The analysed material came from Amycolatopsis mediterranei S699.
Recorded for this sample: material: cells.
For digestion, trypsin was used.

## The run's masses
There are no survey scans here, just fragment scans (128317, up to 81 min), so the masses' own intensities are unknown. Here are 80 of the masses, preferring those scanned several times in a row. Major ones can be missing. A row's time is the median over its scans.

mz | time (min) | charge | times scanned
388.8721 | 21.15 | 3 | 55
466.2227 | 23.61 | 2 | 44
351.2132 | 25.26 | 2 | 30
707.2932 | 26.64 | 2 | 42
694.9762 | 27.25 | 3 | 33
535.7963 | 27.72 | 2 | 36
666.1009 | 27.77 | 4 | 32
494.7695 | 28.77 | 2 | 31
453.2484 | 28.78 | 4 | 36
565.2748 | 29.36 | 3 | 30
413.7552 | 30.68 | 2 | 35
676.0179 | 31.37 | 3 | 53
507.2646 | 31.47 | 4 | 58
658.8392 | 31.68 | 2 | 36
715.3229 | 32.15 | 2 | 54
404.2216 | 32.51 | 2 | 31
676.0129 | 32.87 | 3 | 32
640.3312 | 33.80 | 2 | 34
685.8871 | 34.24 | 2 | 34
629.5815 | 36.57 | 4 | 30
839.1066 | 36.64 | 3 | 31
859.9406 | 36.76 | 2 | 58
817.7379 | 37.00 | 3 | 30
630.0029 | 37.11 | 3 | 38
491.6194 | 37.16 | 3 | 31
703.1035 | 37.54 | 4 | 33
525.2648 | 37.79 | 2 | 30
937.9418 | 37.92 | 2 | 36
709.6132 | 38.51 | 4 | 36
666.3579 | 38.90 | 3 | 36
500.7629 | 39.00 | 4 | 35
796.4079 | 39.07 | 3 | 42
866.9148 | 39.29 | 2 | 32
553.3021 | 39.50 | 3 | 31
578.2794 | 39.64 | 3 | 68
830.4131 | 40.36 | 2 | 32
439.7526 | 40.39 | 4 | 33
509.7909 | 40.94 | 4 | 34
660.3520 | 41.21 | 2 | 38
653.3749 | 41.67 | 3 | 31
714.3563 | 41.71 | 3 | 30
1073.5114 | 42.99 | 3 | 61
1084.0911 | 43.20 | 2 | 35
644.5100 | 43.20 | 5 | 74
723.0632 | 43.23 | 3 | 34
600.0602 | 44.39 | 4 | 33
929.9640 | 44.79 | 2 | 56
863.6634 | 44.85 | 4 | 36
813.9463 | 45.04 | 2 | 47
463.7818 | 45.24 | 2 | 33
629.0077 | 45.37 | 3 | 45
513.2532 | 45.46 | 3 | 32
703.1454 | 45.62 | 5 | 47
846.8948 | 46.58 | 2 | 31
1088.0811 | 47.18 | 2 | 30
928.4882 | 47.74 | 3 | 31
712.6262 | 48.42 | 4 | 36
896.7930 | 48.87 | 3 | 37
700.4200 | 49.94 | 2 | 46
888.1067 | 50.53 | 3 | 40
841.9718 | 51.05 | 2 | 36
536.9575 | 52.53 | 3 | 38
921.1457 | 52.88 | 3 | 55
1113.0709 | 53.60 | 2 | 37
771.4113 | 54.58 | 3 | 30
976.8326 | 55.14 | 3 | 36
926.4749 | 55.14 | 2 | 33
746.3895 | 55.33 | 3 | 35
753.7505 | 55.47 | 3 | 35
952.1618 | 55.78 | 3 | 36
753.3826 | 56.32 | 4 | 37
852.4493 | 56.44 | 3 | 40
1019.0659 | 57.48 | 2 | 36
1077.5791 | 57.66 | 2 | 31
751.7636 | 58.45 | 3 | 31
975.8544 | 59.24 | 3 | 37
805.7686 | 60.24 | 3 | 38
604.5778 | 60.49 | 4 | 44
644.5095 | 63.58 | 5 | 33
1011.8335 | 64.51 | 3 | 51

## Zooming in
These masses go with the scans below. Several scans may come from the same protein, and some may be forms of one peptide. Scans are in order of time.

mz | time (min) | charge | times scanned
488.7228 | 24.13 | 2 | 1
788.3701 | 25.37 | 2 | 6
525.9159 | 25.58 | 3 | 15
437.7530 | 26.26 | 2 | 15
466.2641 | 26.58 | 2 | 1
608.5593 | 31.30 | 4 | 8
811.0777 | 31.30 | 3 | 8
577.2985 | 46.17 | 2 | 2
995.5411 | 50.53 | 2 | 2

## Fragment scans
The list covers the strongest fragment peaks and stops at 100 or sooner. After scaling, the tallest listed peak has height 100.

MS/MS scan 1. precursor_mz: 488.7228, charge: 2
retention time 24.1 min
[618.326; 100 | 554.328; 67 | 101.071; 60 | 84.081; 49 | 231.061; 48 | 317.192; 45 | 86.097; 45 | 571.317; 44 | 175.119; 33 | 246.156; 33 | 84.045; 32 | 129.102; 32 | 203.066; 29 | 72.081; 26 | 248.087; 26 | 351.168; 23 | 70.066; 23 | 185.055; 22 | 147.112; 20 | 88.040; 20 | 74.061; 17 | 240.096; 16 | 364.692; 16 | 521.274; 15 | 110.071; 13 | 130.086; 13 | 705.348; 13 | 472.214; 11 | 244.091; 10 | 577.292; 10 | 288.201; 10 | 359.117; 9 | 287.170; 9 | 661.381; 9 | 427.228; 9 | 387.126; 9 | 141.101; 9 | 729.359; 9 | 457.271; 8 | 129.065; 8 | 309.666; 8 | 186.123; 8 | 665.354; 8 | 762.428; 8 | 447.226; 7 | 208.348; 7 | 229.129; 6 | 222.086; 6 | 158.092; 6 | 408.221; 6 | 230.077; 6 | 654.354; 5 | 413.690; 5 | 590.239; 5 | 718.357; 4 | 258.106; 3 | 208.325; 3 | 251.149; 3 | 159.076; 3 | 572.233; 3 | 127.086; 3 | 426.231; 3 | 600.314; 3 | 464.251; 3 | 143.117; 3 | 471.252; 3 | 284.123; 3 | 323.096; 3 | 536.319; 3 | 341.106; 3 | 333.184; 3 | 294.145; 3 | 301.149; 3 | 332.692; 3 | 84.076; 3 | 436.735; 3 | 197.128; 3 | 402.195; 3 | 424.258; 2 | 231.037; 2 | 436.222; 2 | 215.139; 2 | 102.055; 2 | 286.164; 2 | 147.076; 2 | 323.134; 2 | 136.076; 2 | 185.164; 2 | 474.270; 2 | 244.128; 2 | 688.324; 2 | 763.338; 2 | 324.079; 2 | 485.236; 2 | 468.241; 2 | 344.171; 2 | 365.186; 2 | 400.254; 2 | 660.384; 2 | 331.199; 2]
Fragment annotation: {"y1": 147.112, "y2": 294.145, "y3": 351.168, "y4": 464.251, "y5": 521.274, "y6": 618.326, "y6²⁺": 309.666, "b2": 231.061, "b3": 359.117, "y1-H2O": 129.102, "y1-NH3": 130.086, "y3-CH4SO": 287.170, "y4-CH4SO": 400.254, "y4-NH3": 447.226, "y5-CH4SO": 457.271, "y6-CH4SO": 554.328, "y6-NH3²⁺": 301.149, "y7-NH3": 729.359, "y7-NH3²⁺": 365.186, "b3-H2O": 341.106, "a1": 88.040, "a2": 203.066, "Imm-P": 70.066, "Imm-Q-NH3": 84.045, "Imm-K-NH3": 84.081, "Imm-L/I": 86.097, "Imm-Q": 101.071}
Match: DDQPGLGM(+15.99)K
Assignment confidence: 0.99
Other possibilities: nothing close
Source protein: ABC transporter substrate-binding protein (RAM_12015, A0A9R0NUI9)

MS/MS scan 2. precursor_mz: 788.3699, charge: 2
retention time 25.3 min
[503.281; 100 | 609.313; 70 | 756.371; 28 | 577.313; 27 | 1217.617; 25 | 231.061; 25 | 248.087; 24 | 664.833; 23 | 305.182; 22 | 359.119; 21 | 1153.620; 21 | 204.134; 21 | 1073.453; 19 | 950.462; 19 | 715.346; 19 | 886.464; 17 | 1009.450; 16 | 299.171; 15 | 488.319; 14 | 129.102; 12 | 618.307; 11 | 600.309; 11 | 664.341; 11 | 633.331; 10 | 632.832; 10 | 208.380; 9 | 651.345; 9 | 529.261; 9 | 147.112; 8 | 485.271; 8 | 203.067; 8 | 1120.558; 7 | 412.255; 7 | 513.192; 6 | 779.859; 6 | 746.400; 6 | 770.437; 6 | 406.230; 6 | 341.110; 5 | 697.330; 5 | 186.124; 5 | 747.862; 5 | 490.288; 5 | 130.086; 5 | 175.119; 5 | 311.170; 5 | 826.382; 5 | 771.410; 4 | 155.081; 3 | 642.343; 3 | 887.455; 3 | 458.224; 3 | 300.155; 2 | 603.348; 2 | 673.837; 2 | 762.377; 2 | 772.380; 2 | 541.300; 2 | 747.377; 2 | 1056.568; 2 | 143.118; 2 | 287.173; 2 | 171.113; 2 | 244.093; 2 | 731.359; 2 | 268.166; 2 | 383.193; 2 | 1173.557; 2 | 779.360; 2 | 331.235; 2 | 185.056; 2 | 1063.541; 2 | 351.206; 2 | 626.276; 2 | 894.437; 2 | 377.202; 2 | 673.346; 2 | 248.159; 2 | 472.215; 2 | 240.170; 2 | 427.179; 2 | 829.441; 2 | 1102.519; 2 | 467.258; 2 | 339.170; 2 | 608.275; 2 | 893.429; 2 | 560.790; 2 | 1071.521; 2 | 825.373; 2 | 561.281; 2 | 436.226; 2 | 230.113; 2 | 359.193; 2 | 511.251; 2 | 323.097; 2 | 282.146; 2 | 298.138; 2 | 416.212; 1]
Against scan 1, the neutral mass is about 599.29 Da heavier. Recurring here: scan 1's b2, b3 and y1. Moved by the same mass: scan 1's y2 to 893.429 (y8 here), y3 to 950.462 (y9 here), y4 to 1063.541 (y10 here), y5 to 1120.558 (y11 here), y6 to 1217.617 (y12 here).
Fragment annotation: {"y1": 147.112, "y2": 204.134, "y3": 305.182, "y4": 406.230, "y5": 503.281, "y6": 618.307, "y7": 746.400, "y8": 893.429, "y9": 950.462, "y10": 1063.541, "y11": 1120.558, "y11²⁺": 560.790, "y12": 1217.617, "y12²⁺": 609.313, "y13²⁺": 673.346, "b2": 231.061, "b3": 359.119, "b5": 513.192, "b6": 626.276, "b10": 1073.453, "y1-H2O": 129.102, "y1-NH3": 130.086, "y2-H2O": 186.124, "y3-H2O": 287.173, "y5-H2O": 485.271, "y8-CH4SO": 829.441, "y9-CH4SO": 886.464, "y11-CH4SO": 1056.568, "y12-CH4SO": 1153.620, "y12-CH4SO²⁺": 577.313, "y13-H2O²⁺": 664.341, "y13-NH3²⁺": 664.833, "b3-H2O": 341.110, "b10-CH4SO": 1009.450, "a2": 203.067, "precursor-CH4SO²⁺": 756.371, "precursor-H2O²⁺": 779.360, "precursor-NH3²⁺": 779.859, "GL-CO internal": 143.118, "PG internal": 155.081, "GL internal": 171.113, "DQ internal": 244.093, "PGL internal": 268.166, "PTT-H2O internal": 282.146, "PTT internal": 300.155}
Match: DDQPGLGM(+15.99)KDPTTGK
Assignment confidence: 0.99
Other possibilities: nothing close
Source protein: ABC transporter substrate-binding protein (RAM_12015, A0A9R0NUI9)

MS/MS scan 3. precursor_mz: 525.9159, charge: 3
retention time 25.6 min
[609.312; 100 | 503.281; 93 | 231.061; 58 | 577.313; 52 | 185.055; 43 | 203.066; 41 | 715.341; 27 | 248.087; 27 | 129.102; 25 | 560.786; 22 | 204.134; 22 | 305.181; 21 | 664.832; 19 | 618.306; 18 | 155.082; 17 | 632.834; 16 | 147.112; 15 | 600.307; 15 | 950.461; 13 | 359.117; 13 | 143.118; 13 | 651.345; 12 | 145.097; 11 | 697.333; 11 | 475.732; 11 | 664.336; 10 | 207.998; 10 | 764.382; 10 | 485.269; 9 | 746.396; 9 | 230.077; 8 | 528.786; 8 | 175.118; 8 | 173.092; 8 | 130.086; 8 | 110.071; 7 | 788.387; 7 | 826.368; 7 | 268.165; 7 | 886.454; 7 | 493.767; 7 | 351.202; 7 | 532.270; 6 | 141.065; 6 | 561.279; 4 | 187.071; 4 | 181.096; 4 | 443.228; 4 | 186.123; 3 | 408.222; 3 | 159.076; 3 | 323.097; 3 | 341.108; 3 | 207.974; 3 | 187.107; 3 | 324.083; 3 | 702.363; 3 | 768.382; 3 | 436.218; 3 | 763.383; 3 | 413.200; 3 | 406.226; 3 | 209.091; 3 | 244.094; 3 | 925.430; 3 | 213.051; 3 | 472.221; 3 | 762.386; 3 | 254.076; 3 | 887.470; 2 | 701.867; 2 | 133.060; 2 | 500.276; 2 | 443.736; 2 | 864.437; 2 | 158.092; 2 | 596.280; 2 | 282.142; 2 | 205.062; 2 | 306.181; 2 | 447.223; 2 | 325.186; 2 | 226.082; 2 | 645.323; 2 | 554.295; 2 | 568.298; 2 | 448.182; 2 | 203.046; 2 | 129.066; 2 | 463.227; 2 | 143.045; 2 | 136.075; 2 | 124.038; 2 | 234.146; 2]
The same neutral mass as scan 2, in a different charge state and at about the same time. The peaks in common include that scan's y3, y4, y5, y6, y7, y9, y11²⁺ and y12²⁺.
Fragment annotation: {"y1": 147.112, "y2": 204.134, "y3": 305.181, "y4": 406.226, "y5": 503.281, "y6": 618.306, "y7": 746.396, "y8²⁺": 447.223, "y9": 950.461, "y9²⁺": 475.732, "y10²⁺": 532.270, "y11²⁺": 560.786, "y12²⁺": 609.312, "b2": 231.061, "b3": 359.117, "y1-H2O": 129.102, "y1-NH3": 130.086, "y2-H2O": 186.123, "y2-NH3": 187.107, "y5-H2O": 485.269, "y9-CH4SO": 886.454, "y9-CH4SO²⁺": 443.736, "y10-CH4SO²⁺": 500.276, "y11-CH4SO²⁺": 528.786, "y12-CH4SO²⁺": 577.313, "y13-H2O²⁺": 664.336, "y13-NH3²⁺": 664.832, "b2-H2O": 213.051, "b3-H2O": 341.108, "a2": 203.066, "TG-H2O internal": 141.065, "PG internal": 155.082, "TG internal": 159.076, "GM(+15.99) internal": 205.062, "DQ internal": 244.094, "PGL internal": 268.165, "PGLG internal": 325.186, "GM(+15.99)KD internal": 448.182, "PGLGM(+15.99) internal": 472.221}
Match: DDQPGLGM(+15.99)KDPTTGK
Assignment confidence: 0.99
Other possibilities: nothing close
Source protein: ABC transporter substrate-binding protein (RAM_12015, A0A9R0NUI9)

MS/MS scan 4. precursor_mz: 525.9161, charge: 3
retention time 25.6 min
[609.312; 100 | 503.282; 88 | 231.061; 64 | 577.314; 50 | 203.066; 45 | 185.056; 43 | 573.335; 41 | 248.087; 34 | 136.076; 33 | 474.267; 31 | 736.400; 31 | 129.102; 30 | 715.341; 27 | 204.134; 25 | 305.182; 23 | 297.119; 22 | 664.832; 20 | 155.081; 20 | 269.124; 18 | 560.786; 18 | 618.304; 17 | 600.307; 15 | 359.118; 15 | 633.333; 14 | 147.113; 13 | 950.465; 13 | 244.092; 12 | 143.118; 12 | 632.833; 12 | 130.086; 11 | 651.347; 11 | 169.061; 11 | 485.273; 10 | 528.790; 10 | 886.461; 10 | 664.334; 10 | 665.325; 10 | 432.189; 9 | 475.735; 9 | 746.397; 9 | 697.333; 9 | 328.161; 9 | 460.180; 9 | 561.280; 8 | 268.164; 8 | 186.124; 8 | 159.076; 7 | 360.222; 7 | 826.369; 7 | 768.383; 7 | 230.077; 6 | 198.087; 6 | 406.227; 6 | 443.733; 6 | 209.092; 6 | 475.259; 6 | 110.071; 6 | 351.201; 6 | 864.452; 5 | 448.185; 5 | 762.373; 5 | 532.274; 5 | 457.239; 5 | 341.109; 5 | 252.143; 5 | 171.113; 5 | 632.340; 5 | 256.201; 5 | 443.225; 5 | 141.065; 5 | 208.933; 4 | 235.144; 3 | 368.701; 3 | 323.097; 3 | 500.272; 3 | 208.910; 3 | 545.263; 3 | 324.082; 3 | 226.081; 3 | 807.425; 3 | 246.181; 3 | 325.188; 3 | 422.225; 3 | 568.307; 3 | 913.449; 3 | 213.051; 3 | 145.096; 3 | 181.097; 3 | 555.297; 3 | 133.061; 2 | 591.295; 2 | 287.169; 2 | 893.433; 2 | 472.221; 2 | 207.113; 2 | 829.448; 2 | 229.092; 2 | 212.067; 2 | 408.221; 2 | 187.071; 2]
The same precursor as scan 3 and at about the same time. The peaks in common include that scan's y5, y6, y7, y9, y9²⁺, y10²⁺, y11²⁺ and y12²⁺.
Fragment annotation: {"y1": 147.113, "y2": 204.134, "y3": 305.182, "y4": 406.227, "y5": 503.282, "y5²⁺": 252.143, "y6": 618.304, "y7": 746.397, "y8": 893.433, "y9": 950.465, "y9²⁺": 475.735, "y10²⁺": 532.274, "y11²⁺": 560.786, "y12²⁺": 609.312, "b2": 231.061, "b3": 359.118, "y1-H2O": 129.102, "y1-NH3": 130.086, "y2-H2O": 186.124, "y3-H2O": 287.169, "y5-H2O": 485.273, "y6-H2O": 600.307, "y9-CH4SO": 886.461, "y9-CH4SO²⁺": 443.733, "y11-CH4SO²⁺": 528.790, "y12-CH4SO²⁺": 577.314, "y13-H2O²⁺": 664.334, "y13-NH3²⁺": 664.832, "b2-H2O": 213.051, "b3-H2O": 341.109, "a2": 203.066, "TG-H2O internal": 141.065, "GL-CO internal": 143.118, "PG internal": 155.081, "TG internal": 159.076, "GL internal": 171.113, "PGL internal": 268.164, "PGLG internal": 325.188, "GM(+15.99)KD internal": 448.185, "PGLGM(+15.99) internal": 472.221}
Match: DDQPGLGM(+15.99)KDPTTGK
Assignment confidence: 0.99
Other possibilities: nothing close
Source protein: ABC transporter substrate-binding protein (RAM_12015, A0A9R0NUI9)
Probable second peptide in the scan: EGGAYVNNVK (2+), giving b2 187.071, b3 244.092, y2 246.181, y3 360.222, y4 474.267, y5 573.335, y6 736.400, y8 864.452

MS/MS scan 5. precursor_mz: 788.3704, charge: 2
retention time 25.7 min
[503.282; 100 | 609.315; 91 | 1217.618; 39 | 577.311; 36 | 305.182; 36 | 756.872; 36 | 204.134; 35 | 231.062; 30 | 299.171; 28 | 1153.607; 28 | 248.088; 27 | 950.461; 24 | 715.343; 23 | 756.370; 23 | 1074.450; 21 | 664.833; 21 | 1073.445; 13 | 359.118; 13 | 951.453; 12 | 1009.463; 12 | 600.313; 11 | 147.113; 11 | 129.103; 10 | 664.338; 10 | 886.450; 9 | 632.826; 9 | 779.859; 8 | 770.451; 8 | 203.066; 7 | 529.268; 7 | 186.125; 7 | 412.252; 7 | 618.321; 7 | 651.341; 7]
Same neutral mass as scan 4, at another charge and at about the same time. Shared peaks include scan 4's b2, b3, y1, y2, y3, y5, y9 and y12²⁺.
Fragment annotation: {"y1": 147.113, "y2": 204.134, "y3": 305.182, "y5": 503.282, "y9": 950.461, "y12": 1217.618, "y12²⁺": 609.315, "b2": 231.062, "b3": 359.118, "y1-H2O": 129.103, "y2-H2O": 186.125, "y12-CH4SO²⁺": 577.311, "y12-H2O²⁺": 600.313, "y13-H2O²⁺": 664.338, "y13-NH3²⁺": 664.833, "b10-CH4SO": 1009.463, "a2": 203.066, "precursor-CH4SO²⁺": 756.370, "precursor-NH3²⁺": 779.859, "precursor-CH4SO²⁺ M+1": 756.872}
Match: DDQPGLGM(+15.99)KDPTTGK
Assignment confidence: 0.99
Other possibilities: nothing close
Source protein: ABC transporter substrate-binding protein (RAM_12015, A0A9R0NUI9)

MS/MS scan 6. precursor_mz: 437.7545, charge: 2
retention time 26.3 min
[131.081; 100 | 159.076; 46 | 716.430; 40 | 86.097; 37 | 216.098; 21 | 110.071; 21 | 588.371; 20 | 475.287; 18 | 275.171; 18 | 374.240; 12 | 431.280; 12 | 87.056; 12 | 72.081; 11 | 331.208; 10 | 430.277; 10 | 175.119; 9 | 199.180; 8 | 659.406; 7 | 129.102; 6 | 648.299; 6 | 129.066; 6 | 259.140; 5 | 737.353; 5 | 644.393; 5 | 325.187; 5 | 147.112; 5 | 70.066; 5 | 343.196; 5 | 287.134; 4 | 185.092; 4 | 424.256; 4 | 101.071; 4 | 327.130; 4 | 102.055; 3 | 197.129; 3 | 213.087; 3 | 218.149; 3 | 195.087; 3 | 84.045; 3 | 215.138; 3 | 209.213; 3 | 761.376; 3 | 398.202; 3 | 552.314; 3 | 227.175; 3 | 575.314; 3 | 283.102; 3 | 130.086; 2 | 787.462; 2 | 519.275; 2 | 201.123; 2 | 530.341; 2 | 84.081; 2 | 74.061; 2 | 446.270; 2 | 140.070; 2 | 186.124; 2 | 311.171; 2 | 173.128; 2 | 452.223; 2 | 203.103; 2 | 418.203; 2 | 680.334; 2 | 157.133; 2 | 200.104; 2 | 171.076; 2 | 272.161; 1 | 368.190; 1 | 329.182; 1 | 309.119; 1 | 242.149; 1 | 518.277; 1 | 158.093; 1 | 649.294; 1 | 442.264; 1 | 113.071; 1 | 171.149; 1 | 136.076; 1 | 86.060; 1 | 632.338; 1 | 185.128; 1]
Fragment annotation: {"y1": 147.112, "y2": 218.149, "y3": 275.171, "y4": 374.240, "y5": 475.287, "y6": 588.371, "y7": 659.406, "y8": 716.430, "y9": 787.462, "b2": 159.076, "b3": 216.098, "b4": 287.134, "y1-H2O": 129.102, "y1-NH3": 130.086, "y2-NH3": 201.123, "a2": 131.081, "a4": 259.140, "AG-CO internal": 101.071, "AG internal": 129.066, "AL-CO internal": 157.133, "AL internal": 185.128, "LT-H2O internal": 197.129, "AGA internal": 200.104, "LT internal": 215.138, "GAL internal": 242.149, "TVGA internal": 329.182, "GALT internal": 343.196, "Imm-V": 72.081, "Imm-T": 74.061, "Imm-K-NH3": 84.081, "Imm-L/I": 86.097}
Match: SAGALTVGAK
Assignment confidence: 0.99
Other possibilities: nothing close
Source protein: ABC transporter substrate-binding protein (RAM_12015, A0A9R0NUI9)

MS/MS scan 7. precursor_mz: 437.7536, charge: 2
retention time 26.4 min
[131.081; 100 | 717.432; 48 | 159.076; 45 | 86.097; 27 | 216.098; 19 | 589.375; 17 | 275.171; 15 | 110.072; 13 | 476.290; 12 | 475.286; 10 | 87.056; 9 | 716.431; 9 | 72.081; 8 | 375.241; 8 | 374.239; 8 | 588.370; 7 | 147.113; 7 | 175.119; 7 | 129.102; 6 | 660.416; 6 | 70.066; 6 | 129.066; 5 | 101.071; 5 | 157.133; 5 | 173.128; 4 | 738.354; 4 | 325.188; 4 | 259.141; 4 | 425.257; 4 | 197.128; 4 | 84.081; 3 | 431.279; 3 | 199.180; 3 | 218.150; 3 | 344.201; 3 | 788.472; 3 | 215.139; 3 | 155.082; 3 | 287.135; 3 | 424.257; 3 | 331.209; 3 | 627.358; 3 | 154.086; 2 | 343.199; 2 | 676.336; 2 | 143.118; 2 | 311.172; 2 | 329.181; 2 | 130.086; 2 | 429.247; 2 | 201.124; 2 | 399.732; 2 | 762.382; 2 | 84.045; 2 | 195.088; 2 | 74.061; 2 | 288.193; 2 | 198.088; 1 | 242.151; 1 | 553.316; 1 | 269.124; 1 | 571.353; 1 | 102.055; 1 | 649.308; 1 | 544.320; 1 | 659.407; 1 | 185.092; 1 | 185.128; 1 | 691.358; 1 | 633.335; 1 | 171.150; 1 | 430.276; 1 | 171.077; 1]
Same precursor as scan 6 and at about the same time. Shared peaks include that scan's y1, y2, y3, y4, y5, y6, y7 and y8.
Fragment annotation: {"y1": 147.113, "y2": 218.150, "y3": 275.171, "y4": 374.239, "y5": 475.286, "y6": 588.370, "y7": 659.407, "y8": 716.431, "b2": 159.076, "b3": 216.098, "b4": 287.135, "y1-H2O": 129.102, "y1-NH3": 130.086, "y2-NH3": 201.124, "b3-H2O": 198.088, "b4-H2O": 269.124, "a2": 131.081, "a4": 259.141, "AG-CO internal": 101.071, "AG internal": 129.066, "AL-CO internal": 157.133, "AL internal": 185.128, "LT-H2O internal": 197.128, "LT internal": 215.139, "GAL internal": 242.151, "TVGA internal": 329.181, "GALT internal": 343.199, "Imm-V": 72.081, "Imm-T": 74.061, "Imm-K-NH3": 84.081, "Imm-L/I": 86.097}
Match: SAGALTVGAK
Assignment confidence: 0.99
Other possibilities: nothing close
Source protein: ABC transporter substrate-binding protein (RAM_12015, A0A9R0NUI9)

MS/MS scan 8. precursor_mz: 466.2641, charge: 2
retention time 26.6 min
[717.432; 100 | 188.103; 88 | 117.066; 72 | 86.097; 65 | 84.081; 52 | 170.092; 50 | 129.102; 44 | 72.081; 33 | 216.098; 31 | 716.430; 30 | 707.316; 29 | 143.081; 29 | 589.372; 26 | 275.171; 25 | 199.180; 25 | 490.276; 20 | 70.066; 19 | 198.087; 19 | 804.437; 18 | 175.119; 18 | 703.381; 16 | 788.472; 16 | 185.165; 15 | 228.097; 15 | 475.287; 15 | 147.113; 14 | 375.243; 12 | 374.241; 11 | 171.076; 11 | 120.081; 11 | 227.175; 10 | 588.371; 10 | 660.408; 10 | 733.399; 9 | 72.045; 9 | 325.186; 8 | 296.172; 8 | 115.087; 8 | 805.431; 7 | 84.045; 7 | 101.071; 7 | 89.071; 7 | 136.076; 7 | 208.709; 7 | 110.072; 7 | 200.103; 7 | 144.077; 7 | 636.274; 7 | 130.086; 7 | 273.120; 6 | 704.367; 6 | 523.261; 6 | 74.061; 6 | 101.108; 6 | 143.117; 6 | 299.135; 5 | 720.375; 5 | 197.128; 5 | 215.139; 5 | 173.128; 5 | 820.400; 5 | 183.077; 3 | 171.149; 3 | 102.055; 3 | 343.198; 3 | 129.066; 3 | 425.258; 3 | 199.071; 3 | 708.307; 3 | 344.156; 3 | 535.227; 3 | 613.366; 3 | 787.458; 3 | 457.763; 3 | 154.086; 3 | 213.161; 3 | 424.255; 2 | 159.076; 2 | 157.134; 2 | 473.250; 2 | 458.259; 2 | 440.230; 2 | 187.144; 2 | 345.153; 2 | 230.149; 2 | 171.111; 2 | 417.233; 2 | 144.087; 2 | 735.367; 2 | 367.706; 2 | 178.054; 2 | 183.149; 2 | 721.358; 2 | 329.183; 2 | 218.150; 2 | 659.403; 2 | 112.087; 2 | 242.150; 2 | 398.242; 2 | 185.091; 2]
Relative to scan 6, this peptide measures about 57.02 Da heavier. Shared peaks include that scan's y1, y2, y3, y4, y5, y6, y7 and y8. Moved by the same mass: that scan's b2 to 216.098, b3 to 273.120, b4 to 344.156.
Fragment annotation: {"y1": 147.113, "y2": 218.150, "y3": 275.171, "y4": 374.241, "y5": 475.287, "y6": 588.371, "y7": 659.403, "y8": 716.430, "b2": 216.098, "b3": 273.120, "b4": 344.156, "y1-H2O": 129.102, "y1-NH3": 130.086, "y5-NH3": 458.259, "b2-H2O": 198.087, "a1": 117.066, "a2": 188.103, "AGA internal": 200.103, "GAL internal": 242.150, "TVGA internal": 329.183, "GALT internal": 343.198, "Imm-V": 72.081, "Imm-T": 74.061, "Imm-K-NH3": 84.081, "Imm-L/I": 86.097, "Imm-K": 101.108}
Match: (+57.02)-SAGALTVGAK
Assignment confidence: 0.70
Other possibilities: anything else (0.30)
Source protein: ABC transporter substrate-binding protein (RAM_12015, A0A9R0NUI9), if the peptide is right

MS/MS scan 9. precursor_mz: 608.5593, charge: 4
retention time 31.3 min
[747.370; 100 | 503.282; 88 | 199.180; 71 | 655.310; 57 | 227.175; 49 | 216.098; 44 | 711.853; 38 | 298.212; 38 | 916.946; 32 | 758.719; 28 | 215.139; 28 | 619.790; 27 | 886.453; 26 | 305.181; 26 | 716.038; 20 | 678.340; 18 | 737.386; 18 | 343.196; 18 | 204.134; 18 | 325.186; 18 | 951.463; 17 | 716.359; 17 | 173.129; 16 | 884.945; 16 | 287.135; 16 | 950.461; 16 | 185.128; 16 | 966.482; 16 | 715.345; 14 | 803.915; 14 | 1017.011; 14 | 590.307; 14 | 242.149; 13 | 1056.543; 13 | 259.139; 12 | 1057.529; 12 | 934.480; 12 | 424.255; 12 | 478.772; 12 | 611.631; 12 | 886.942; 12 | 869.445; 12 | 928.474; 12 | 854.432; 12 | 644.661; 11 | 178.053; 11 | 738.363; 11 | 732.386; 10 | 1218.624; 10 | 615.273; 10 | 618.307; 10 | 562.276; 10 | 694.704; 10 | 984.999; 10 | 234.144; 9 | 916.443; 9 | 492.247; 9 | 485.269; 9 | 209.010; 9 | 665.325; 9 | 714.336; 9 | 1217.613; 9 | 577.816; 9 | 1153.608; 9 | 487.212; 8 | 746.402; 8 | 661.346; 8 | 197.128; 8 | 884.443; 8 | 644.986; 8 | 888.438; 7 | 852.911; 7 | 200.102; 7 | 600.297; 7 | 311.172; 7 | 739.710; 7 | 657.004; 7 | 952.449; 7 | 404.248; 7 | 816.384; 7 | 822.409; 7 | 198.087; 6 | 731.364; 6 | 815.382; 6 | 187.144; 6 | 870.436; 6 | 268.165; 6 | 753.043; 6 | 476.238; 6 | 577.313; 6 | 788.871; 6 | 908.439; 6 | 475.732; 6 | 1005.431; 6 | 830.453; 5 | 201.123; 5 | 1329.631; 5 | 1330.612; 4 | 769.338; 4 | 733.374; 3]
Against scan 4, this peptide measures about 855.48 Da heavier. Shared peaks include that scan's y2, y3, y5, y6, y7, y9 and y9²⁺.
Fragment annotation: {"y2": 204.134, "y3": 305.181, "y5": 503.282, "y6": 618.307, "y7": 746.402, "y9": 950.461, "y9²⁺": 475.732, "y12": 1217.613, "y18²⁺": 916.443, "b3": 216.098, "b4": 287.135, "y5-H2O": 485.269, "y6-H2O": 600.297, "y18-CH4SO²⁺": 884.443, "b3-H2O": 198.087, "b16-H2O²⁺": 732.386, "a4": 259.139, "y18-CH4SO²⁺ M+1": 884.945, "y9 M+1": 951.463, "y12 M+1": 1218.624}
Match: SAGALTVGAKDDQPGLGM(+15.99)KDPTTGK
Assignment confidence: 0.90
Other possibilities: nothing close
Source protein: ABC transporter substrate-binding protein (RAM_12015, A0A9R0NUI9)

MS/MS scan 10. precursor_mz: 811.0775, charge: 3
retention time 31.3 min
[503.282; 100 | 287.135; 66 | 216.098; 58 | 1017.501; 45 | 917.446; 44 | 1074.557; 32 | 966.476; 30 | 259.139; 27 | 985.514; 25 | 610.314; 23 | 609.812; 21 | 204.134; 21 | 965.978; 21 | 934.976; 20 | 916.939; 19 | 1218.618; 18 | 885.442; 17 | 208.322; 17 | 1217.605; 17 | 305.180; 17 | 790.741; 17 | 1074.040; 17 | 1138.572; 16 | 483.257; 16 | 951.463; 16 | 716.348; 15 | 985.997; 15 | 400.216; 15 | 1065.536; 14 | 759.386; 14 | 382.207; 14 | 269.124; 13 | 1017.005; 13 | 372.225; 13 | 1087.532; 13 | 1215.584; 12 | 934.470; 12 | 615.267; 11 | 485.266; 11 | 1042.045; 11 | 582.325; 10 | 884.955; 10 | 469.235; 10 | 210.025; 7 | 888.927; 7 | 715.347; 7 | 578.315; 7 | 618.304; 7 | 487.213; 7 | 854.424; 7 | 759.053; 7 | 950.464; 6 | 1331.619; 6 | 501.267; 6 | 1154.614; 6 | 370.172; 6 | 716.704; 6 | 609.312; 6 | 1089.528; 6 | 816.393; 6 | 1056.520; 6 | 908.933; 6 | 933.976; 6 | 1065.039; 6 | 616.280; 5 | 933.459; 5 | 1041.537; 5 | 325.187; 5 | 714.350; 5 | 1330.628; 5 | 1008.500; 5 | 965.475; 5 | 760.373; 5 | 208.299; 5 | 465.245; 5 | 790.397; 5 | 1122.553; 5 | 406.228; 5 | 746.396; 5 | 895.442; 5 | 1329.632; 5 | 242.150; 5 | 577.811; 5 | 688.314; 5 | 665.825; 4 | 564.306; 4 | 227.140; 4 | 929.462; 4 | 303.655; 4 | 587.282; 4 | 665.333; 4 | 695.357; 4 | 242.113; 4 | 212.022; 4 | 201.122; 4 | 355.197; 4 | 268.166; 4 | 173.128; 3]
The same neutral mass as scan 9, in a different charge state and at about the same time. The peaks in common include that scan's b4, y2, y3, y5, y6, y7, y9 and y12.
Fragment annotation: {"y2": 204.134, "y3": 305.180, "y4": 406.228, "y5": 503.282, "y6": 618.304, "y7": 746.396, "y9": 950.464, "y12": 1217.605, "y12²⁺": 609.312, "y19²⁺": 965.978, "b3": 216.098, "b4": 287.135, "b5": 400.216, "b6": 501.267, "y5-H2O": 485.266, "y19-CH4SO²⁺": 933.976, "b4-H2O": 269.124, "b5-H2O": 382.207, "b6-H2O": 483.257, "b7-H2O": 582.325, "a4": 259.139, "a5": 372.225, "GAL internal": 242.150, "PGL internal": 268.166, "PGLG internal": 325.187, "KDDQ internal": 487.213, "y19-CH4SO²⁺ M+1": 934.470, "y19-CH4SO²⁺ M+2": 934.976, "y19²⁺ M+1": 966.476, "y12 M+1": 1218.618}
Match: SAGALTVGAKDDQPGLGM(+15.99)KDPTTGK
Assignment confidence: 0.98
Other possibilities: nothing close
Source protein: ABC transporter substrate-binding protein (RAM_12015, A0A9R0NUI9)

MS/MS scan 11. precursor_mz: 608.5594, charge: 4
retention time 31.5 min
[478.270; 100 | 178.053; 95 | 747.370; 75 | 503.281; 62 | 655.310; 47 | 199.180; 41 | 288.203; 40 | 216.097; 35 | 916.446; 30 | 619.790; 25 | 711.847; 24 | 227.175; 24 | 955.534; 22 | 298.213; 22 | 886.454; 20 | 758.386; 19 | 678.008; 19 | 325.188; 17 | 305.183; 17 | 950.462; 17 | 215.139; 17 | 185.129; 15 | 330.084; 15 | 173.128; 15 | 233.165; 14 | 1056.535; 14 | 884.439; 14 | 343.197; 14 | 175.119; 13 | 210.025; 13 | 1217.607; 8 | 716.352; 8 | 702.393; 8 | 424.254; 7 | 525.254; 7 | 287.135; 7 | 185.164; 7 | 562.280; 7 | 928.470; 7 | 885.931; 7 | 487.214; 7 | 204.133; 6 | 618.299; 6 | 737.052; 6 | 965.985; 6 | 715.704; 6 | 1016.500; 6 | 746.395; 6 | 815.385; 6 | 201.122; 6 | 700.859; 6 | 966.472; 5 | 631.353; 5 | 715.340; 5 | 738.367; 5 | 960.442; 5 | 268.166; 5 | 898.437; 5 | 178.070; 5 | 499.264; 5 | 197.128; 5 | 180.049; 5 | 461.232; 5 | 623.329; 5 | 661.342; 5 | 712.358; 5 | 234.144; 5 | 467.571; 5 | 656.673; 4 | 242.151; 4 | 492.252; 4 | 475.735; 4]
The same precursor as scan 9 and at about the same time. Recurring here: that scan's y3, y5, y6, y7, y9, y9²⁺, y12 and y18²⁺.
Fragment annotation: {"y2": 204.133, "y3": 305.183, "y5": 503.281, "y6": 618.299, "y7": 746.395, "y9": 950.462, "y9²⁺": 475.735, "y12": 1217.607, "y18²⁺": 916.446, "y19²⁺": 965.985, "y20²⁺": 1016.500, "y20³⁺": 678.008, "y21³⁺": 715.704, "y23³⁺": 758.386, "b3": 216.097, "b4": 287.135, "b19-H2O²⁺": 898.437, "GAL internal": 242.151, "PGL internal": 268.166, "PGLG internal": 325.188, "GALT internal": 343.197, "KDDQ internal": 487.214}
Match: SAGALTVGAKDDQPGLGM(+15.99)KDPTTGK
Assignment confidence: 0.99
Other possibilities: nothing close
Source protein: ABC transporter substrate-binding protein (RAM_12015, A0A9R0NUI9)

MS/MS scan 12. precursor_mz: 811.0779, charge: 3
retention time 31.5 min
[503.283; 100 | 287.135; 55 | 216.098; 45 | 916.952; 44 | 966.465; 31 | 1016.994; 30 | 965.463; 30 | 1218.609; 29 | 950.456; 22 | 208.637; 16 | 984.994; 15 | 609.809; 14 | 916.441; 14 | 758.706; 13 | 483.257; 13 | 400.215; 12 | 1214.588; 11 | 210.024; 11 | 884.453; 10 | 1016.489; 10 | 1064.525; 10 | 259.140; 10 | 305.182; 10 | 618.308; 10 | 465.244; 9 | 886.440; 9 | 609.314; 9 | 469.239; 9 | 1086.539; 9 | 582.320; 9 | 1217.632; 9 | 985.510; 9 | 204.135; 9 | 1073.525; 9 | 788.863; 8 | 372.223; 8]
The same precursor as scan 10 and at about the same time. The peaks in common include that scan's b4, b5, y2, y3, y5, y6, y9 and y12²⁺.
Fragment annotation: {"y2": 204.135, "y3": 305.182, "y5": 503.283, "y6": 618.308, "y9": 950.456, "y12": 1217.632, "y12²⁺": 609.314, "y18²⁺": 916.441, "y20²⁺": 1016.489, "b3": 216.098, "b4": 287.135, "b5": 400.215, "b12": 1086.539, "b13": 1214.588, "y21-NH3²⁺": 1064.525, "b6-H2O": 483.257, "b7-H2O": 582.320, "a4": 259.140, "a5": 372.223}
Match: SAGALTVGAKDDQPGLGM(+15.99)KDPTTGK
Assignment confidence: 0.90
Other possibilities: nothing close
Source protein: ABC transporter substrate-binding protein (RAM_12015, A0A9R0NUI9)

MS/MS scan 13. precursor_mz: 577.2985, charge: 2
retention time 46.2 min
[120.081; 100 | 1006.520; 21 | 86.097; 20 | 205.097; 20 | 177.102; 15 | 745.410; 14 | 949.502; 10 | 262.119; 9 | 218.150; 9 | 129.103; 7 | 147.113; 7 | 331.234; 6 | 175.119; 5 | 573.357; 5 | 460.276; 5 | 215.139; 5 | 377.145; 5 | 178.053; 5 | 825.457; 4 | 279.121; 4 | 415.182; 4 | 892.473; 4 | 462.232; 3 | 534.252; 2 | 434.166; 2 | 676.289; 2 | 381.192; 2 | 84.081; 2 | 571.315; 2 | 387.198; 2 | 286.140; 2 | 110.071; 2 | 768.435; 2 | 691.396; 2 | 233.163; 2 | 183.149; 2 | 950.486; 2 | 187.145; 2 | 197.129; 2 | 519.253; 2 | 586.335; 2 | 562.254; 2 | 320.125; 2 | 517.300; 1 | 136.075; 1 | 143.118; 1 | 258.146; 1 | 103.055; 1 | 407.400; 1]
Fragment annotation: {"y1": 147.113, "y2": 218.150, "y3": 331.234, "y4": 460.276, "y5": 573.357, "y6": 745.410, "y7": 892.473, "y8": 949.502, "y9": 1006.520, "b2": 205.097, "b3": 262.119, "y1-H2O": 129.103, "a2": 177.102, "D(+57.02)I-CO internal": 258.146, "D(+57.02)I internal": 286.140, "FD(+57.02) internal": 320.125, "GFD(+57.02) internal": 377.145, "D(+57.02)IE internal": 415.182, "GGFD(+57.02) internal": 434.166, "FD(+57.02)IE internal": 562.254, "Imm-K-NH3": 84.081, "Imm-L/I": 86.097, "Imm-F": 120.081}
Match: FGGFD(+57.02)IEIAK
Assignment confidence: 0.75
Other possibilities: anything else (0.25)
Source protein: ABC transporter substrate-binding protein (RAM_12015, A0A9R0NUI9), if the peptide is right

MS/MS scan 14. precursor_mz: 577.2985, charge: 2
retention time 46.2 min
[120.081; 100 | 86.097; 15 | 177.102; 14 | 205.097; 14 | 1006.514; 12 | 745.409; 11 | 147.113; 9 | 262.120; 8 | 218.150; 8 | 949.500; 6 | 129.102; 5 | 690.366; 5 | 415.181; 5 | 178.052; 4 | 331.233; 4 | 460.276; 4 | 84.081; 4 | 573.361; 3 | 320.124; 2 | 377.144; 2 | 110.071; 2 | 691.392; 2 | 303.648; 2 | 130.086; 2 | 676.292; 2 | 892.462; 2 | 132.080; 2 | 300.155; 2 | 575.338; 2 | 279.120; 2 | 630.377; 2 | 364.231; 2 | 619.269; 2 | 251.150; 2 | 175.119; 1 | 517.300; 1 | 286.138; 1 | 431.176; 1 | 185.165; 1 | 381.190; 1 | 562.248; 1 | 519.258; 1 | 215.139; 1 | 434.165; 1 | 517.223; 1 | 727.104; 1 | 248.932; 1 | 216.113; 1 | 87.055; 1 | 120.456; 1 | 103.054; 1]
Fragment annotation: {"y1": 147.113, "y2": 218.150, "y3": 331.233, "y4": 460.276, "y5": 573.361, "y6": 745.409, "y8": 949.500, "y9": 1006.514, "b2": 205.097, "b3": 262.120, "y1-H2O": 129.102, "y1-NH3": 130.086, "a2": 177.102, "D(+57.02)I internal": 286.138, "FD(+57.02) internal": 320.124, "GFD(+57.02) internal": 377.144, "D(+57.02)IE internal": 415.181, "GGFD(+57.02) internal": 434.165, "FD(+57.02)IE internal": 562.248, "Imm-K-NH3": 84.081, "Imm-L/I": 86.097, "Imm-F": 120.081}
Match: FGGFD(+57.02)IEIAK
Assignment confidence: 0.60
Other possibilities: FGGFDIE(+57.02)IAK (0.15); anything else (0.25)
The fragments leave the site open.
Source protein: ABC transporter substrate-binding protein (RAM_12015, A0A9R0NUI9), if the peptide is right

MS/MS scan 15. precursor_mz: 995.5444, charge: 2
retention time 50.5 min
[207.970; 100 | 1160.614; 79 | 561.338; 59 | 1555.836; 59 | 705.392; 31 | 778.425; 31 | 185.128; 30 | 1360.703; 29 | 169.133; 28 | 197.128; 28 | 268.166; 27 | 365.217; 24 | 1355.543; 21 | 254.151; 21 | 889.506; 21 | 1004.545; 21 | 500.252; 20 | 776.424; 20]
Fragment annotation: {"y3": 365.217, "y5": 561.338, "y7": 705.392, "y8": 776.424, "y9": 889.506, "y10": 1004.545, "y12": 1160.614, "y16": 1555.836, "y16²⁺": 778.425, "b2": 185.128, "b3-H2O": 254.151, "PV-CO internal": 169.133, "PV internal": 197.128, "PVA internal": 268.166}
Match: ALSYPVAQGVDLAGSPVFAK
Assignment confidence: 0.90
Other possibilities: nothing close
Source protein: ABC transporter substrate-binding protein (RAM_12015, A0A9R0NUI9)

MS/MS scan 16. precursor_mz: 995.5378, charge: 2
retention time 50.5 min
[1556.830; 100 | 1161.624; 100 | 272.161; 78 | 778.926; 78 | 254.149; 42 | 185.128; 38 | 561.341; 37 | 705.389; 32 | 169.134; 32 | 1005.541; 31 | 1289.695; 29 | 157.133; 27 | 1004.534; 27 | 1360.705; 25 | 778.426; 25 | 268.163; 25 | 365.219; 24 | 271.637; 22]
Same precursor as scan 15 and at about the same time. The peaks in common include scan 15's b2, y3, y5, y7, y10 and y16²⁺.
Fragment annotation: {"y3": 365.219, "y5": 561.341, "y7": 705.389, "y10": 1004.534, "y16²⁺": 778.426, "b2": 185.128, "b3": 272.161, "b3-H2O": 254.149, "a2": 157.133, "PVA internal": 268.163, "y10 M+1": 1005.541}
Match: ALSYPVAQGVDLAGSPVFAK
Assignment confidence: 0.90
Other possibilities: nothing close
Source protein: ABC transporter substrate-binding protein (RAM_12015, A0A9R0NUI9)

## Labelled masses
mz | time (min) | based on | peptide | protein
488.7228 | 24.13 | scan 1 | DDQPGLGM(+15.99)K | ABC transporter substrate-binding protein (A0A9R0NUI9)
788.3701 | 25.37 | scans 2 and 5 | DDQPGLGM(+15.99)KDPTTGK | ABC transporter substrate-binding protein (A0A9R0NUI9)
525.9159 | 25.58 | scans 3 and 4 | DDQPGLGM(+15.99)KDPTTGK | ABC transporter substrate-binding protein (A0A9R0NUI9)
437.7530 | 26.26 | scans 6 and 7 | SAGALTVGAK | ABC transporter substrate-binding protein (A0A9R0NUI9)
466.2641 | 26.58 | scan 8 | (+57.02)-SAGALTVGAK (uncertain) | ABC transporter substrate-binding protein (A0A9R0NUI9), if the peptide is right
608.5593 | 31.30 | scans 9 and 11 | SAGALTVGAKDDQPGLGM(+15.99)KDPTTGK | ABC transporter substrate-binding protein (A0A9R0NUI9)
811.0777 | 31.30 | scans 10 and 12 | SAGALTVGAKDDQPGLGM(+15.99)KDPTTGK | ABC transporter substrate-binding protein (A0A9R0NUI9)
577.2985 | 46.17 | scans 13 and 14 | FGGFD(+57.02)IEIAK (uncertain) | ABC transporter substrate-binding protein (A0A9R0NUI9), if the peptide is right
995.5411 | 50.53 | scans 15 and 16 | ALSYPVAQGVDLAGSPVFAK | ABC transporter substrate-binding protein (A0A9R0NUI9)

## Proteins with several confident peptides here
- Scans 1, 2, 3, 4, 5, 6, 7, 9, 10, 11, 12, 15 and 16: 5 peptides of ABC transporter substrate-binding protein (RAM_12015, A0A9R0NUI9). These scans cover residues 45-64 and 67-91 of its 308 residues. Scans 8, 13 and 14 may belong here too.